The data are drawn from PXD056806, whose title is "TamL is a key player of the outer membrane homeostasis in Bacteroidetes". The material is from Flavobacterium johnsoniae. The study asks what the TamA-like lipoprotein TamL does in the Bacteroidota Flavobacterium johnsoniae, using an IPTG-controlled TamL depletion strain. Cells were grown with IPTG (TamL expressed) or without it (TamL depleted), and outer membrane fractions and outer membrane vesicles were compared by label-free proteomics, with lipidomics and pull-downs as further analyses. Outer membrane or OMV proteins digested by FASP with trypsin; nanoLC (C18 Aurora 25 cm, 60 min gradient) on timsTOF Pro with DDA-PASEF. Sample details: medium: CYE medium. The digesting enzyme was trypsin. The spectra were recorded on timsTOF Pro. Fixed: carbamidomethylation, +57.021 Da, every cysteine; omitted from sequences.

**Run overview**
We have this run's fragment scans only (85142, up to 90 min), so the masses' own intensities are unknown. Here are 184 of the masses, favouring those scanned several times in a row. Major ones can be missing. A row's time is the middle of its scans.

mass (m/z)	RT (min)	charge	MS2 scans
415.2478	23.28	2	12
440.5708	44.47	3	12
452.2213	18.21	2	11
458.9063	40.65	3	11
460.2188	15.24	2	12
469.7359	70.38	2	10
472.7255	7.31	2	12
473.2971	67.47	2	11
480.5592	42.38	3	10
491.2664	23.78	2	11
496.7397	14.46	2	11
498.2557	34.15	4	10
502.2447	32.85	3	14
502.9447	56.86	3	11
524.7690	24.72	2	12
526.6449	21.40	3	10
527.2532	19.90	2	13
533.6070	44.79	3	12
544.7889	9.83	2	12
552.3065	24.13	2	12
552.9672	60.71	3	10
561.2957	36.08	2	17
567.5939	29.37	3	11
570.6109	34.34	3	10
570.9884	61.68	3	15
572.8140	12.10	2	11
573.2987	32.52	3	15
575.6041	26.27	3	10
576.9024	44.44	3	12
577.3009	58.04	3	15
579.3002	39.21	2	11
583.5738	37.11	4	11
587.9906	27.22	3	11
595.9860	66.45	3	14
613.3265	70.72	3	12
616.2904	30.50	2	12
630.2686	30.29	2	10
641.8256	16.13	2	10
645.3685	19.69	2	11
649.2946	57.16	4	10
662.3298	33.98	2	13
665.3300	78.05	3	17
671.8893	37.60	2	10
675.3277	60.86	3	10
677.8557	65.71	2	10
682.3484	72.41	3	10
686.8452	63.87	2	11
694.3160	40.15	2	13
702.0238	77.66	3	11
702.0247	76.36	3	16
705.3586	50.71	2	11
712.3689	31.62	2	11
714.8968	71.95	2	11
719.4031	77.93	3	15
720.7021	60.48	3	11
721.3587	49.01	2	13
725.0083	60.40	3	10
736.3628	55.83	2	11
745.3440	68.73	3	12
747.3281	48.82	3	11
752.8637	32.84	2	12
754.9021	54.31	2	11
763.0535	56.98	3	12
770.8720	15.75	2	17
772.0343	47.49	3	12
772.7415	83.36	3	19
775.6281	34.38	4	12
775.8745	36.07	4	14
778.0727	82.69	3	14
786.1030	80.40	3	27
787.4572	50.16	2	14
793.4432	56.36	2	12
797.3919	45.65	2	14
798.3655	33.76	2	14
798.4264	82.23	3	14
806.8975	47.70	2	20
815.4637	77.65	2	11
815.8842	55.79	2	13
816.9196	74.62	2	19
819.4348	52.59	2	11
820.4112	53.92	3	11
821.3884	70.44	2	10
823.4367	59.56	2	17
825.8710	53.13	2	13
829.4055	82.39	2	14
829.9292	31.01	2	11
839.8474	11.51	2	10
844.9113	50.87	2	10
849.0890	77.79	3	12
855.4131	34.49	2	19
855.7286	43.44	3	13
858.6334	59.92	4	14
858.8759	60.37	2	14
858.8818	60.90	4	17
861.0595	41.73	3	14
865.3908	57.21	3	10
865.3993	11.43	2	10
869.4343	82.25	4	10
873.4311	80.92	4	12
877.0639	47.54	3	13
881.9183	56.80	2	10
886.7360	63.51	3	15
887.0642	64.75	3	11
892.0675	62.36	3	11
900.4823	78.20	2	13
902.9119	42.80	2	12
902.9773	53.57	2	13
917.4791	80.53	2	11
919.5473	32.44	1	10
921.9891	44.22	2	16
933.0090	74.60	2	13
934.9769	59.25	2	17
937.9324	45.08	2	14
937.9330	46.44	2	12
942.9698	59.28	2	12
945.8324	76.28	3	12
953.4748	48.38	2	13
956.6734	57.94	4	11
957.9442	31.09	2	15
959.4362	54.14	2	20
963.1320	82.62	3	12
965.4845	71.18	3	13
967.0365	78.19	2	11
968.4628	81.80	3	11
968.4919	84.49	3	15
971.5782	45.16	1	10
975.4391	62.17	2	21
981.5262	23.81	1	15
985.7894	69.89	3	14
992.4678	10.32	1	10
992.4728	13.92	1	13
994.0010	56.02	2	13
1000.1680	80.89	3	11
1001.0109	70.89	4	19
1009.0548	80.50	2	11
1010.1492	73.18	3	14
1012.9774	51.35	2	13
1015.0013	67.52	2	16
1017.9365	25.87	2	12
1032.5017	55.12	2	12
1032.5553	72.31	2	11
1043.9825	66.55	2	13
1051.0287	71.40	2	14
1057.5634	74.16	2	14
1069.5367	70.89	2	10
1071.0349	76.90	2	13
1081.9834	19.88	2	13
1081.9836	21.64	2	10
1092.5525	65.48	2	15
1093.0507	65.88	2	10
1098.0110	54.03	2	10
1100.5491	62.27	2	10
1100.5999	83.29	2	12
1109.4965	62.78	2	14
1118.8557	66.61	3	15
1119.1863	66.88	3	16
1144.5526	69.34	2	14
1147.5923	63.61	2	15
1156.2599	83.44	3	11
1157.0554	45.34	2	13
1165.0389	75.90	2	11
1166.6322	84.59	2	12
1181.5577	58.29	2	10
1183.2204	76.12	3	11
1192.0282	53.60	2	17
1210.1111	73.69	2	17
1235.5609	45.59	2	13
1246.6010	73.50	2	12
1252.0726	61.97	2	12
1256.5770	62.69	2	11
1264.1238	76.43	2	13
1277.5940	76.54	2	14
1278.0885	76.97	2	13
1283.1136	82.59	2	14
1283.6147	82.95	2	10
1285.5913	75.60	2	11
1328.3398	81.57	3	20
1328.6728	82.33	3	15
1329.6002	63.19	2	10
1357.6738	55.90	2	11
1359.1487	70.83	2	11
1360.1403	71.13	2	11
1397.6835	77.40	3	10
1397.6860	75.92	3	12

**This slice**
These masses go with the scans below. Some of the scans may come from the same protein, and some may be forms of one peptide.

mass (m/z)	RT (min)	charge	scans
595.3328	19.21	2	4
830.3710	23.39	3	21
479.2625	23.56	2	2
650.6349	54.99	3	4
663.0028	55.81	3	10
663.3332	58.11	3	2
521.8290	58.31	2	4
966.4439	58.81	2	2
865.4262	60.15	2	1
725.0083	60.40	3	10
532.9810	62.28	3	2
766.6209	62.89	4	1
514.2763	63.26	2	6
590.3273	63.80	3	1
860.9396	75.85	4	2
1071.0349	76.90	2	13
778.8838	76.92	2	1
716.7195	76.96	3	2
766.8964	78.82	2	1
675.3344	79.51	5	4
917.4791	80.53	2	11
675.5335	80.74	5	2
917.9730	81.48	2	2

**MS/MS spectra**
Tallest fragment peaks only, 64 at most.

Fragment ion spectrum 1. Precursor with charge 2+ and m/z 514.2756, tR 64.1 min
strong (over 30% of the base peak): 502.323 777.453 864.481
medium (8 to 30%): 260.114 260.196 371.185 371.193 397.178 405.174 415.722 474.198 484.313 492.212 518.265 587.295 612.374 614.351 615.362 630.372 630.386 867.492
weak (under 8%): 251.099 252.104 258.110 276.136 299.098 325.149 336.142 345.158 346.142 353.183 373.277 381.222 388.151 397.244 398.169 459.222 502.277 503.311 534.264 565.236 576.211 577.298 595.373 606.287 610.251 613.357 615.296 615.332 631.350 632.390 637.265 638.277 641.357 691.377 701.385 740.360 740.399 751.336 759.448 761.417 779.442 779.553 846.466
Candidates, best first: {"YSFQELIK": 0.99}
Peak labels: b2 = 251.10, y2 = 260.20, internal QEL-18 = 353.18, internal QEL = 371.19, y3 = 373.28, b3 = 398.17, internal FQE = 405.17, y4-18 = 484.31, y4 = 502.32, y5-18 = 612.37, y5-17 = 613.36, y5 = 630.39, b5-18 = 637.27, b6-17 = 751.34, y6-18 = 759.45, y6 = 777.45, y7-18 = 846.47, y7 = 864.48

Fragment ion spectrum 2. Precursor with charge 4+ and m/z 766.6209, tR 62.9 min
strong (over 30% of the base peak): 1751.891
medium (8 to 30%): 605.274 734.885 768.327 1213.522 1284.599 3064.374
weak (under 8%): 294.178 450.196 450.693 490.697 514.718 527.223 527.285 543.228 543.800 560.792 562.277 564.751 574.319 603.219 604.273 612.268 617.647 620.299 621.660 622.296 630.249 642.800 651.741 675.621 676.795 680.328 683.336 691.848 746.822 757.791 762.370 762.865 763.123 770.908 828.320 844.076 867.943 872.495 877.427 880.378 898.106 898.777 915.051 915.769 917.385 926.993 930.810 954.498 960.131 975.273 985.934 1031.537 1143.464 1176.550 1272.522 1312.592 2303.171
Candidates, best first: {"WS(-h2o)VSGDREDAAGVPDAPSHFQHTAGLVFK": 0.10, "WSVS(-h2o)GDREDAAGVPDAPSHFQHTAGLVFK": 0.10, "WSVSGD(-h2o)REDAAGVPDAPSHFQHTAGLVFK": 0.05, "WSVSGDRE(-h2o)DAAGVPDAPSHFQHTAGLVFK": 0.05}
Peak labels (top candidate): y2 = 294.18, b8^2 = 450.20, b10^2 = 543.23, y10^2 = 574.32, y17^3 = 617.65, y13^2 = 734.89, precursor-17^4 = 762.37, y16-17^2 = 867.94, y8 = 872.50, y18^2 = 954.50, b12 = 1213.52, b13 = 1312.59, y16 = 1751.89

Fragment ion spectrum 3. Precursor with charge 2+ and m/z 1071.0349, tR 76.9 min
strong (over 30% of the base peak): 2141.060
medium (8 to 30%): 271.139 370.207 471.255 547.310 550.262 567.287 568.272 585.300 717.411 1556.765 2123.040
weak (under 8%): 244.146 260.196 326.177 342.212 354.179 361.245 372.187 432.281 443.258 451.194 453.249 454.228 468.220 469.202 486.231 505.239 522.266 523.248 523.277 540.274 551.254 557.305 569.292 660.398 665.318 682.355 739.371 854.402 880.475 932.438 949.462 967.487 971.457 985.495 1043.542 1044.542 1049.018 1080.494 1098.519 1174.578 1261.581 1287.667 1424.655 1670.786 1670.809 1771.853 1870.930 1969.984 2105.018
Candidates, best first: {"GNVVTNPGDLMYYGIDATIK": 0.99}
Peak labels: y2 = 260.20, b3 = 271.14, a4 = 342.21, y3 = 361.25, b4 = 370.21, y4 = 432.28, a5 = 443.26, b5-18 = 453.25, b5-17 = 454.23, b5 = 471.26, y5 = 547.31, a6 = 557.31, b6-18 = 567.29, b6-17 = 568.27, b6 = 585.30, y6 = 660.40, b7-17 = 665.32, b7 = 682.36, y7 = 717.41, b8 = 739.37, b9 = 854.40, y8 = 880.48, b10-18 = 949.46, b10 = 967.49, y18^2 = 985.50, y9 = 1043.54, b11-18 = 1080.49, b11 = 1098.52, y10 = 1174.58, b12 = 1261.58, y11 = 1287.67, b13 = 1424.66, y14 = 1556.77, y15 = 1670.81, y16 = 1771.85, y17 = 1870.93, y18 = 1969.98, precursor = 2141.06

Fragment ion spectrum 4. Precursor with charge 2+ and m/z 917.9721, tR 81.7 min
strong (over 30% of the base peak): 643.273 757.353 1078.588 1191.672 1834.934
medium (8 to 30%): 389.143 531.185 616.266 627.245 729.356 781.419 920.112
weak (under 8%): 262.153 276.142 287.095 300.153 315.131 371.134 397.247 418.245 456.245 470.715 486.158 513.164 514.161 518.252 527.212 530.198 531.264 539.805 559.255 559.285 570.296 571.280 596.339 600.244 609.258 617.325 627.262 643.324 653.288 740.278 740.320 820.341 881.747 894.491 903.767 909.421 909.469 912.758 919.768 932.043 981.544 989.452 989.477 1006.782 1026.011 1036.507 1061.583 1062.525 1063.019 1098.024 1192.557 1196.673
Candidates, best first: {"DN(deam)WNILPSLSYIGVSR": 0.80, "DNWN(deam)ILPSLSYIGVSR": 0.20}
Peak labels (top candidate): y2 = 262.15, a3 = 389.14, y4 = 418.25, b4-18 = 513.16, b4-17 = 514.16, b4 = 531.19, y10^2 = 539.81, y11^2 = 596.34, b5-17 = 627.25, a6 = 729.36, b6-17 = 740.32, b6 = 757.35, y7 = 781.42, y8 = 894.49, precursor-17^2 = 909.47, y9 = 981.54, b9-18 = 1036.51, y10-17 = 1061.58, y10 = 1078.59, y11 = 1191.67, precursor = 1834.93

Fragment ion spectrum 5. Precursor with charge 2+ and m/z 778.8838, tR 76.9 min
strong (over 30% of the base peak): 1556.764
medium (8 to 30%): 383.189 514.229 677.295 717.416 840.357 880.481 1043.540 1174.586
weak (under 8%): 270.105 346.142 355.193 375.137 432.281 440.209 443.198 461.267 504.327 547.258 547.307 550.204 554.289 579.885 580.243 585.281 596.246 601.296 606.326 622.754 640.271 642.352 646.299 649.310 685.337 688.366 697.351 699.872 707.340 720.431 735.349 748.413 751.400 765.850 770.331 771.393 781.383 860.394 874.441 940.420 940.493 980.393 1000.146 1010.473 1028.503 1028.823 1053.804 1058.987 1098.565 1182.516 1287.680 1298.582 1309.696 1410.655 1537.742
Against scan 3, the neutral mass is about 584.30 Da lighter. Shared peaks include scan 3's y4, y5, y7, y8, y9, y10 and y11. Shifted by that mass: that scan's b9 to 270.11 (b3 here), b10 to 383.19 (b4 here), b11 to 514.23 (b5 here), b12 to 677.30 (b6 here), b13 to 840.36 (b7 here).
Candidates, best first: {"PGDLMYYGIDATIK": 0.99}
Peak labels: b3 = 270.11, b4 = 383.19, y4 = 432.28, b5 = 514.23, y5 = 547.31, b6 = 677.30, y7 = 717.42, b7 = 840.36, y8 = 880.48, b9 = 1010.47, y9 = 1043.54, y10 = 1174.59, y11 = 1287.68, b13 = 1410.66, precursor = 1556.76

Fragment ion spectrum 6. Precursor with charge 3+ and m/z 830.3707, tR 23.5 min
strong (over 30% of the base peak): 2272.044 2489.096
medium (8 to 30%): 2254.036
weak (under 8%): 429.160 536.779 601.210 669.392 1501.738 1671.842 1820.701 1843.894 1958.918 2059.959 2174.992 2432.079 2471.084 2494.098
Candidates, best first: {"GCPDTDGDGIADKDDKCPTVAGPK": 0.90}
Peak labels: internal PDTD = 429.16, y10^2 = 536.78, internal PDTDGD = 601.21, y7 = 669.39, y14 = 1501.74, y16 = 1671.84, b17 = 1820.70, y18 = 1843.89, y19 = 1958.92, y20 = 2059.96, y21 = 2174.99, y22-18 = 2254.04, y22 = 2272.04, y23 = 2432.08, precursor = 2489.10

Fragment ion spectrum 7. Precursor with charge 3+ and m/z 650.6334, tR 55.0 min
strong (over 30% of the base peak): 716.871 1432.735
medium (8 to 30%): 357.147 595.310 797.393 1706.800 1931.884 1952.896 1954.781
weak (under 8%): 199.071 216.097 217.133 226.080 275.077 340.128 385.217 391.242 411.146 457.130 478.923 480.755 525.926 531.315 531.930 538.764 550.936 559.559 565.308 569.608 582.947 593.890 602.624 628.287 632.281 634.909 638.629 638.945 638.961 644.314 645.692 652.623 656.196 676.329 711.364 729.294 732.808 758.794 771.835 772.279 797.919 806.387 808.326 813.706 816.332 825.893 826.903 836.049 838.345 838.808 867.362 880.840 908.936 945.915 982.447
Candidates, best first: {"ENGGCPFLDADKDGVLDK": 0.60}
Peak labels: a2 = 216.10, b2-18 = 226.08, b4-18 = 340.13, y9^2 = 480.76, y5 = 531.32, y16^3 = 569.61, y13^2 = 716.87, y13 = 1432.74, y16 = 1706.80

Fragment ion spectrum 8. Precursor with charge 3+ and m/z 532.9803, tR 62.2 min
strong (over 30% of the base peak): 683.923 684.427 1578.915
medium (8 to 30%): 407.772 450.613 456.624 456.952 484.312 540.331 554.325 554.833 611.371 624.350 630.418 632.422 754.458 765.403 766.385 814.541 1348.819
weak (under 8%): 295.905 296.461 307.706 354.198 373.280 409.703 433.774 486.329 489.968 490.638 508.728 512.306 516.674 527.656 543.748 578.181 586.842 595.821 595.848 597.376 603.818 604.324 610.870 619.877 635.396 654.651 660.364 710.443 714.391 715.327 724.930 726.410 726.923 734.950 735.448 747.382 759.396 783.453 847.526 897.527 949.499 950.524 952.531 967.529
Candidates, best first: {"ETPARLDAIKEILK": 0.90}
Peak labels: y3 = 373.28, y7^2 = 407.77, y4-18 = 484.31, y13^3 = 489.97, b11-17^2 = 604.32, internal PARLDA = 624.35, y5 = 630.42, y11^2 = 635.40, b12-18^2 = 660.36, y12^2 = 683.92, y12^2 isotope = 684.43, y7 = 814.54, b9-18 = 949.50, b9 = 967.53, y12-18 = 1348.82

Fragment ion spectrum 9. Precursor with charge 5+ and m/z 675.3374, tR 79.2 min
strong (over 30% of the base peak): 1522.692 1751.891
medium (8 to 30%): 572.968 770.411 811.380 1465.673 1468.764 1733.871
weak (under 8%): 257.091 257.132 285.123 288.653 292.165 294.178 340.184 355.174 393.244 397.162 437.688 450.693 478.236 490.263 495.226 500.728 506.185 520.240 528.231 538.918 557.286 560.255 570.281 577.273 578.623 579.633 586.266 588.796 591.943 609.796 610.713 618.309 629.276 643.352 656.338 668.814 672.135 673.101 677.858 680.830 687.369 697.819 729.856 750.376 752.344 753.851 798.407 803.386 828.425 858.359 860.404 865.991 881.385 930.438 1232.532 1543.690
Candidates, best first: {"YKWSVSGDREDAAGVPDAPSHFQHTAGLVFK": 0.90}
Peak labels: b2 = 292.17, y2 = 294.18, y3 = 393.24, b3 = 478.24, y13^3 = 490.26, y12-17^2 = 677.86, b12^2 = 697.82, y14^2 = 770.41, b15^2 = 811.38, b13 = 1465.67, y13 = 1468.76, b14 = 1522.69, y16-18 = 1733.87, y16 = 1751.89

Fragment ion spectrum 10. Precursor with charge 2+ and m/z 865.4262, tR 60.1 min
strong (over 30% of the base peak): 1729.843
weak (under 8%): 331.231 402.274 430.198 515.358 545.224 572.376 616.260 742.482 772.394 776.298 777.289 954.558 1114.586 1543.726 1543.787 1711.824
Candidates, best first: {"ADKDDACPDVAGLAALK": 0.99}
Peak labels: y3 = 331.23, y4 = 402.27, b4 = 430.20, y5 = 515.36, b5 = 545.22, y6 = 572.38, b6 = 616.26, y8 = 742.48, y15^2 = 772.39, b7 = 776.30, y10 = 954.56, y11 = 1114.59, y15 = 1543.79, precursor = 1729.84

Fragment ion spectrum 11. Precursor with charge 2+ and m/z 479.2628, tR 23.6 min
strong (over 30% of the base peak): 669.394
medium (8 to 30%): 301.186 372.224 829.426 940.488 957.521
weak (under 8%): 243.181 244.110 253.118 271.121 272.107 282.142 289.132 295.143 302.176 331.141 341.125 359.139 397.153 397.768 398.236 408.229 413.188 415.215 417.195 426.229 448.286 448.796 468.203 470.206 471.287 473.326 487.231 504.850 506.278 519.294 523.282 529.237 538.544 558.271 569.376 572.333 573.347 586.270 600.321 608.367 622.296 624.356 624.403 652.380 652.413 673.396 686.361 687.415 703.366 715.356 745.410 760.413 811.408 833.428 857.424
Candidates, best first: {"KCPTVAGPK": 0.99}
Peak labels: b2-18 = 271.12, b2-17 = 272.11, b2 = 289.13, y3 = 301.19, internal CPT-18 = 341.13, internal CPT = 359.14, y4 = 372.22, y8^2 = 415.22, b4-17 = 470.21, y5 = 471.29, b4 = 487.23, internal PTVAGP = 523.28, y6 = 572.33, y7 = 669.39, b8 = 811.41, y8 = 829.43, precursor = 957.52

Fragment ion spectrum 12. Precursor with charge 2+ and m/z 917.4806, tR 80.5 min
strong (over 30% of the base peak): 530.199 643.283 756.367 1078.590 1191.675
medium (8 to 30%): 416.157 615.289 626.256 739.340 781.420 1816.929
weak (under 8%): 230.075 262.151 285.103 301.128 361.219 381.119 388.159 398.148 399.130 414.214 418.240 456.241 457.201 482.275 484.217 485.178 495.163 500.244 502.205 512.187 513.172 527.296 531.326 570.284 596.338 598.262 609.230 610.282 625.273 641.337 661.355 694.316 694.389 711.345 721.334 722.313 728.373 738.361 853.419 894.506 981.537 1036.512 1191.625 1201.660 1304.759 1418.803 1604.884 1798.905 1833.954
Candidates, best first: {"DNWNILPSLSYIGVSR": 0.99}
Peak labels: b2 = 230.08, y2 = 262.15, internal NW = 301.13, y3 = 361.22, a3 = 388.16, b3-18 = 398.15, b3-17 = 399.13, internal WNI = 414.21, b3 = 416.16, y4 = 418.24, a4 = 502.21, b4-18 = 512.19, b4-17 = 513.17, internal WNIL = 527.30, b4 = 530.20, y5 = 531.33, y11^2 = 596.34, a5 = 615.29, b5-18 = 625.27, b5-17 = 626.26, b5 = 643.28, internal PSLSYI = 661.36, y6 = 694.39, a6 = 728.37, b6-18 = 738.36, b6-17 = 739.34, b6 = 756.37, y7 = 781.42, b7 = 853.42, y8 = 894.51, y9 = 981.54, b9-17 = 1036.51, y10 = 1078.59, y11 = 1191.68, y12 = 1304.76, y13 = 1418.80, y14 = 1604.88, precursor = 1833.95

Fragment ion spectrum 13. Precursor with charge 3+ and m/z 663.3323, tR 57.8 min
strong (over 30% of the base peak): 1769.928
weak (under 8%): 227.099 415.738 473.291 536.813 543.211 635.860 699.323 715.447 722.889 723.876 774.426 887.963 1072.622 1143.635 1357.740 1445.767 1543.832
Candidates, best first: {"GCPEVSSQALEDLKVQ(deam)AR": 0.55, "GCPEVSSQALEDLKVQAR as its M+1 isotope": 0.20}
Peak labels (top candidate): y7^2 = 415.74, y9^2 = 536.81, y6 = 715.45, y10 = 1143.64, y13 = 1445.77

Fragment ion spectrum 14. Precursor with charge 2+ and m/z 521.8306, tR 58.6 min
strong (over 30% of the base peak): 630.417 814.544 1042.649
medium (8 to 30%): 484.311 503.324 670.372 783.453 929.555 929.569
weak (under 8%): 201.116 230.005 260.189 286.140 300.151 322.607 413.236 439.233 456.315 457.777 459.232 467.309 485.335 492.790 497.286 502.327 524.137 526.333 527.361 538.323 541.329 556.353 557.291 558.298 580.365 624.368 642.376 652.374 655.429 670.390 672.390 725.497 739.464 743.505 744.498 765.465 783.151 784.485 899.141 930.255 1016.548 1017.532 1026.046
Candidates, best first: {"LDAIKEILK": 0.99}
Peak labels: b3 = 300.15, b4 = 413.24, y4-18 = 484.31, y4 = 502.33, b5 = 541.33, y5 = 630.42, a6 = 642.38, b6-18 = 652.37, b6 = 670.37, y6-18 = 725.50, y6 = 743.51, b7-18 = 765.47, b7 = 783.45, y7 = 814.54, y8 = 929.57, precursor = 1042.65

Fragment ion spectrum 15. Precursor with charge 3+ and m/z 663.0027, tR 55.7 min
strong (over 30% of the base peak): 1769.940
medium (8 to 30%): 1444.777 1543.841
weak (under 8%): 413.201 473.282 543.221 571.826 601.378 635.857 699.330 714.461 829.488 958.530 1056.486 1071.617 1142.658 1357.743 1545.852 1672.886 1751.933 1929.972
Candidates, best first: {"GCPEVSSQALEDLKVQAR": 0.99}
Peak labels: internal PEVS = 413.20, y4 = 473.28, b5 = 543.22, y10^2 = 571.83, y5 = 601.38, y11^2 = 635.86, y6 = 714.46, y7 = 829.49, y8 = 958.53, y9 = 1071.62, y10 = 1142.66, y12 = 1357.74, y13 = 1444.78, y14 = 1543.84, y15 = 1672.89, y16-18 = 1751.93, y16 = 1769.94, y17 = 1929.97

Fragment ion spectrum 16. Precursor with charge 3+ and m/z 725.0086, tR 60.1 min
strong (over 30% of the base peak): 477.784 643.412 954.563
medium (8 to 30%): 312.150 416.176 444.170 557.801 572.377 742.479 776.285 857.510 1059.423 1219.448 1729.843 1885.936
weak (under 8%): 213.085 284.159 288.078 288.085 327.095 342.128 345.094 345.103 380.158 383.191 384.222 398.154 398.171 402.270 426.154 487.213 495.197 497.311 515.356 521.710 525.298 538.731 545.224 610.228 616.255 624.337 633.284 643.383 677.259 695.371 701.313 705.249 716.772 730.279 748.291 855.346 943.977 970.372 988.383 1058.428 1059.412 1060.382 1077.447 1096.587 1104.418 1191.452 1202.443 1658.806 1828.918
Against scan 10, this peptide measures about 443.17 Da heavier. Shared peaks include scan 10's y4, y5, y6, y8 and y10. Shifted by that mass: scan 10's b5 to 988.38 (b10 here), b6 to 1059.42 (b11 here), b7 to 1219.45 (b12 here).
Candidates, best first: {"DGDGVADKDDACPDVAGLAALK": 0.99}
Peak labels: internal PD = 213.09, b3 = 288.09, b4-18 = 327.10, b4 = 345.10, internal PDVA = 383.19, y4 = 402.27, a5 = 416.18, b5 = 444.17, y10^2 = 477.78, y5 = 515.36, y11^2 = 557.80, y6 = 572.38, b12^2 = 610.23, y7 = 643.41, y8 = 742.48, b9-18 = 855.35, y9 = 857.51, y10 = 954.56, b10-18 = 970.37, b10 = 988.38, b11 = 1059.42, y11-18 = 1096.59, a12 = 1191.45, b12-17 = 1202.44, b12 = 1219.45, y16 = 1658.81, y17 = 1729.84, y18 = 1828.92, y19 = 1885.94

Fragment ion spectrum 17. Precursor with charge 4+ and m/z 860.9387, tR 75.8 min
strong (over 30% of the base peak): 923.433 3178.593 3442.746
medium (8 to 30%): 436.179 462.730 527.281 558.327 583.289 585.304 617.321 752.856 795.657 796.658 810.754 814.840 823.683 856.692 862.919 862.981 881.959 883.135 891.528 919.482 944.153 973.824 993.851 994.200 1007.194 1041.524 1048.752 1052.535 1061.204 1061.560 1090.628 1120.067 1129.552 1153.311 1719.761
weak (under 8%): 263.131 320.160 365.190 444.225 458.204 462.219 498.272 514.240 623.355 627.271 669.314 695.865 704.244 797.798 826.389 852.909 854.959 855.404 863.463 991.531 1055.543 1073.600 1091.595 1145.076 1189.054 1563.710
Candidates, best first: {"YVGSGFSVGLQGSVNKIDKYVTFAPSAPGHDSR": 0.90}
Peak labels: b3 = 320.16, y9^2 = 462.22, y4 = 514.24, y16^3 = 583.29, y14^2 = 752.86, y8 = 826.39, precursor-17^4 = 856.69, y9 = 923.43, y27^3 = 944.15, b20-18^2 = 1041.52, y21^2 = 1145.08, y31 = 3178.59

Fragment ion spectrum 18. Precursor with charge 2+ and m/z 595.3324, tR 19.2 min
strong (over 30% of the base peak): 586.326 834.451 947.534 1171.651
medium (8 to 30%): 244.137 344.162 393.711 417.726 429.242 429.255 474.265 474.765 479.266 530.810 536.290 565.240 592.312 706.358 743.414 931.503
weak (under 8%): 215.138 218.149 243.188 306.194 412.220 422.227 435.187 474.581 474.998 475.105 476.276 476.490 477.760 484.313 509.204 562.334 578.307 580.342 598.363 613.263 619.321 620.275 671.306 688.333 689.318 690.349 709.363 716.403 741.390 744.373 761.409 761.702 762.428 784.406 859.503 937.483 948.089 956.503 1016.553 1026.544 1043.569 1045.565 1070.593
Candidates, best first: {"EILKNYPNAK": 0.99}
Peak labels: a2 = 215.14, y2 = 218.15, y4-17 = 412.22, y7^2 = 417.73, y4 = 429.24, y8^2 = 474.27, b8-18^2 = 477.76, b4 = 484.31, y9^2 = 530.81, b5-18 = 580.34, precursor-18^2 = 586.33, y5 = 592.31, b5 = 598.36, y6-17 = 689.32, y6 = 706.36, b6-18 = 743.41, b6 = 761.41, y7 = 834.45, y8 = 947.53, b9-17 = 1026.54, b9 = 1043.57

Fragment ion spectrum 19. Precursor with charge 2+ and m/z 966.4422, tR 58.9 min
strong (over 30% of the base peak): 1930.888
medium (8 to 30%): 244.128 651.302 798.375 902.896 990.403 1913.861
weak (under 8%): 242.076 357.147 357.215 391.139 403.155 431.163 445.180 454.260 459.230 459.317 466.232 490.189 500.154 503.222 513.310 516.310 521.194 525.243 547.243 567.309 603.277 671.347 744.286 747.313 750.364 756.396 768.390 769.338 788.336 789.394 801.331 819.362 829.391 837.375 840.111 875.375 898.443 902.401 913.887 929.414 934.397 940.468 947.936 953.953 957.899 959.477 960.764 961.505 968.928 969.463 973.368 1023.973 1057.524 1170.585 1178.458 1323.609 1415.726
Candidates, best first: none found

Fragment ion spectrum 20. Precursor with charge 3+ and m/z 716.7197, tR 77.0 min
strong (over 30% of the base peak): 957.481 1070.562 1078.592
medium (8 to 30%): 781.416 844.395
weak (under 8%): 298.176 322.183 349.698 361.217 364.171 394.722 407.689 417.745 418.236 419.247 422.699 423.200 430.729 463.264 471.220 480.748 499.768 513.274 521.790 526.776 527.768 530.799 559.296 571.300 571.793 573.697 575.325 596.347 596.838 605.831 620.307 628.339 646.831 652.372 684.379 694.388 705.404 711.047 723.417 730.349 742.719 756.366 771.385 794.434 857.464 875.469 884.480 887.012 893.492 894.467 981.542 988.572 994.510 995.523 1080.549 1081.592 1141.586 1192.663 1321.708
Against scan 12, this peptide measures about 314.19 Da heavier. The peaks in common include scan 12's y3, y4, y6, y7, y9, y10 and y11^2. Moved by the same mass: scan 12's b3 to 730.35 (b6 here), b4 to 844.40 (b7 here), b5 to 957.48 (b8 here), b6 to 1070.56 (b9 here).
Candidates, best first: {"SVKDNWNILPSLSYIGVSR": 0.99}
Peak labels: b3-17 = 298.18, y3 = 361.22, y4 = 418.24, b7^2 = 422.70, b9-18^2 = 526.78, y10-18^2 = 530.80, y11^2 = 596.35, b12^2 = 684.38, y6 = 694.39, precursor-17^3 = 711.05, b6 = 730.35, y7 = 781.42, y14-17^2 = 794.43, b7 = 844.40, b16^2 = 894.47, b8 = 957.48, y9 = 981.54, b9 = 1070.56, y10 = 1078.59

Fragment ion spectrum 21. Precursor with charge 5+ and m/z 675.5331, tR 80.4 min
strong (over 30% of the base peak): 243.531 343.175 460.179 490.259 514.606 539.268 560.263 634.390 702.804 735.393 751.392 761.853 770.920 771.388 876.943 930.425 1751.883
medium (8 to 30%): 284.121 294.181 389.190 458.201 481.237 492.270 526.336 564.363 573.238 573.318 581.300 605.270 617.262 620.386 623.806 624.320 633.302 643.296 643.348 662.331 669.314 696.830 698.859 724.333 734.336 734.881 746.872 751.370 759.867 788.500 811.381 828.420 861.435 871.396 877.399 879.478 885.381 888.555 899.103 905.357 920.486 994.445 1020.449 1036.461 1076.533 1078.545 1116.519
Candidates, best first: {"YKWSVSGDREDAAGVPDAPSHFQ(deam)HTAGLVFK": 0.75}
Peak labels: y2 = 294.18, internal GDRE = 458.20, y9-18^2 = 492.27, internal PDAPSH = 605.27, y6 = 634.39, y11^2 = 643.35, b13-18^2 = 724.33, y13^2 = 735.39, b6 = 751.37, b14^2 = 761.85, b15^2 = 811.38, y15^2 = 828.42, y16^2 = 876.94, b20-17^2 = 1036.46

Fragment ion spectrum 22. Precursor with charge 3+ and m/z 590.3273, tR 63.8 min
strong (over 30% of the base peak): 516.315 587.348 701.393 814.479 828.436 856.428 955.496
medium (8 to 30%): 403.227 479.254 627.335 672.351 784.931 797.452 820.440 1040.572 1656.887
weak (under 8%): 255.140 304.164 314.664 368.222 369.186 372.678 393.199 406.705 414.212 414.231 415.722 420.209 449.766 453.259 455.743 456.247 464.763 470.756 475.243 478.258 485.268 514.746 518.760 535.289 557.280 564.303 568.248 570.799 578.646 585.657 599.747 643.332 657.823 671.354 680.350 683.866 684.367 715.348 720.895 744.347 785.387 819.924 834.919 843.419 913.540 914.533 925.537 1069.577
Candidates, best first: {"LSQDRANAVLNALVER": 0.99}
Peak labels: y2 = 304.16, b7^2 = 393.20, y3 = 403.23, b8-17^2 = 420.21, b9^2 = 478.26, y4 = 516.32, y5 = 587.35, b12^2 = 627.34, b6 = 671.35, b13^2 = 683.87, y6-17 = 684.37, y6 = 701.39, y13^2 = 720.90, y14^2 = 784.93, b7 = 785.39, y7-17 = 797.45, y7 = 814.48, y15-17^2 = 819.92, y15^2 = 828.44, b8 = 856.43, y8 = 913.54, b9 = 955.50

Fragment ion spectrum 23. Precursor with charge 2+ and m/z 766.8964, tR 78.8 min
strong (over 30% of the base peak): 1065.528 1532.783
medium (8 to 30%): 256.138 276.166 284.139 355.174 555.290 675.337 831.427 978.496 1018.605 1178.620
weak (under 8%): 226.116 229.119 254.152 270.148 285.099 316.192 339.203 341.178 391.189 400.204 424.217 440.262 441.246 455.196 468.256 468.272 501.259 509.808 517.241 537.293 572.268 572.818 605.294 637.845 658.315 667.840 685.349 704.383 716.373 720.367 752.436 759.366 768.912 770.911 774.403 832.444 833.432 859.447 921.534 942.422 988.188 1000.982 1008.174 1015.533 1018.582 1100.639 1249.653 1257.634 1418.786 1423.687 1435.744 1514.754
Candidates, best first: {"PWAISFGVNAVDTR": 0.99}
Peak labels: y2 = 276.17, b2 = 284.14, b3 = 355.17, y3 = 391.19, a4 = 440.26, b4 = 468.26, b5 = 555.29, y6-17 = 658.32, y6 = 675.34, y7 = 774.40, y8 = 831.43, y9 = 978.50, y10 = 1065.53, y11 = 1178.62, y12 = 1249.65, b12 = 1257.63, y13 = 1435.74, precursor = 1532.78

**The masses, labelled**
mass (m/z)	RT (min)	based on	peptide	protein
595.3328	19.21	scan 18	EILKNYPNAK	OmpA/MotB domain protein (A5FM39)
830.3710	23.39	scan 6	GCPDTDGDGIADKDDKCPTVAGPK	OmpA/MotB domain protein (A5FM39)
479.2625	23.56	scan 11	KCPTVAGPK	OmpA/MotB domain protein (A5FM39)
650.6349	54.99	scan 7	ENGGCPFLDADKDGVLDK (uncertain)	OmpA/MotB domain protein (A5FM39), if the peptide is right
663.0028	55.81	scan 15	GCPEVSSQALEDLKVQAR	OmpA/MotB domain protein (A5FM39)
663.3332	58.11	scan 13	GCPEVSSQALEDLKVQ(deam)AR (uncertain)	OmpA/MotB domain protein (A5FM39), if the peptide is right
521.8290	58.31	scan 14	LDAIKEILK	OmpA/MotB domain protein (A5FM39)
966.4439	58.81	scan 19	no label	-
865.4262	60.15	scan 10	ADKDDACPDVAGLAALK	OmpA/MotB domain protein (A5FM39)
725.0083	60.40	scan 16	DGDGVADKDDACPDVAGLAALK	OmpA/MotB domain protein (A5FM39)
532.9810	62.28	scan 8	ETPARLDAIKEILK	OmpA/MotB domain protein (A5FM39)
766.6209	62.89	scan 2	WS(-h2o)VSGDREDAAGVPDAPSHFQHTAGLVFK (only a guess)	OmpA/MotB domain protein (A5FM39), if the peptide is right
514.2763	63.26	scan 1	YSFQELIK	OmpA/MotB domain protein (A5FM39)
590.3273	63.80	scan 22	LSQDRANAVLNALVER	OmpA/MotB domain protein (A5FM39)
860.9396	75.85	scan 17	YVGSGFSVGLQGSVNKIDKYVTFAPSAPGHDSR	OmpA/MotB domain protein (A5FM39)
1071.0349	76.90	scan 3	GNVVTNPGDLMYYGIDATIK	OmpA/MotB domain protein (A5FM39)
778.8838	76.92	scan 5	PGDLMYYGIDATIK	OmpA/MotB domain protein (A5FM39)
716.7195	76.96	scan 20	SVKDNWNILPSLSYIGVSR	OmpA/MotB domain protein (A5FM39)
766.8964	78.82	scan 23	PWAISFGVNAVDTR	OmpA/MotB domain protein (A5FM39)
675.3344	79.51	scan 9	YKWSVSGDREDAAGVPDAPSHFQHTAGLVFK	OmpA/MotB domain protein (A5FM39)
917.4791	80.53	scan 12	DNWNILPSLSYIGVSR	OmpA/MotB domain protein (A5FM39)
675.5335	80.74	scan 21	YKWSVSGDREDAAGVPDAPSHFQ(deam)HTAGLVFK (uncertain)	OmpA/MotB domain protein (A5FM39), if the peptide is right
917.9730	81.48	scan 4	DN(deam)WNILPSLSYIGVSR (site uncertain)	OmpA/MotB domain protein (A5FM39)

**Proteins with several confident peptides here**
- Scans 1, 3, 4, 5, 6, 8, 9, 10, 11, 12, 14, 15, 16, 17, 18, 20, 22 and 23: 17 peptides of OmpA/MotB domain protein (Fjoh_0697, A5FM39). These scans cover residues 27-40, 59-138, 185-215, 276-321, 354-371, 388-407 and 426-441 of its 487 residues. Scans 2, 7, 13 and 21 may belong here too.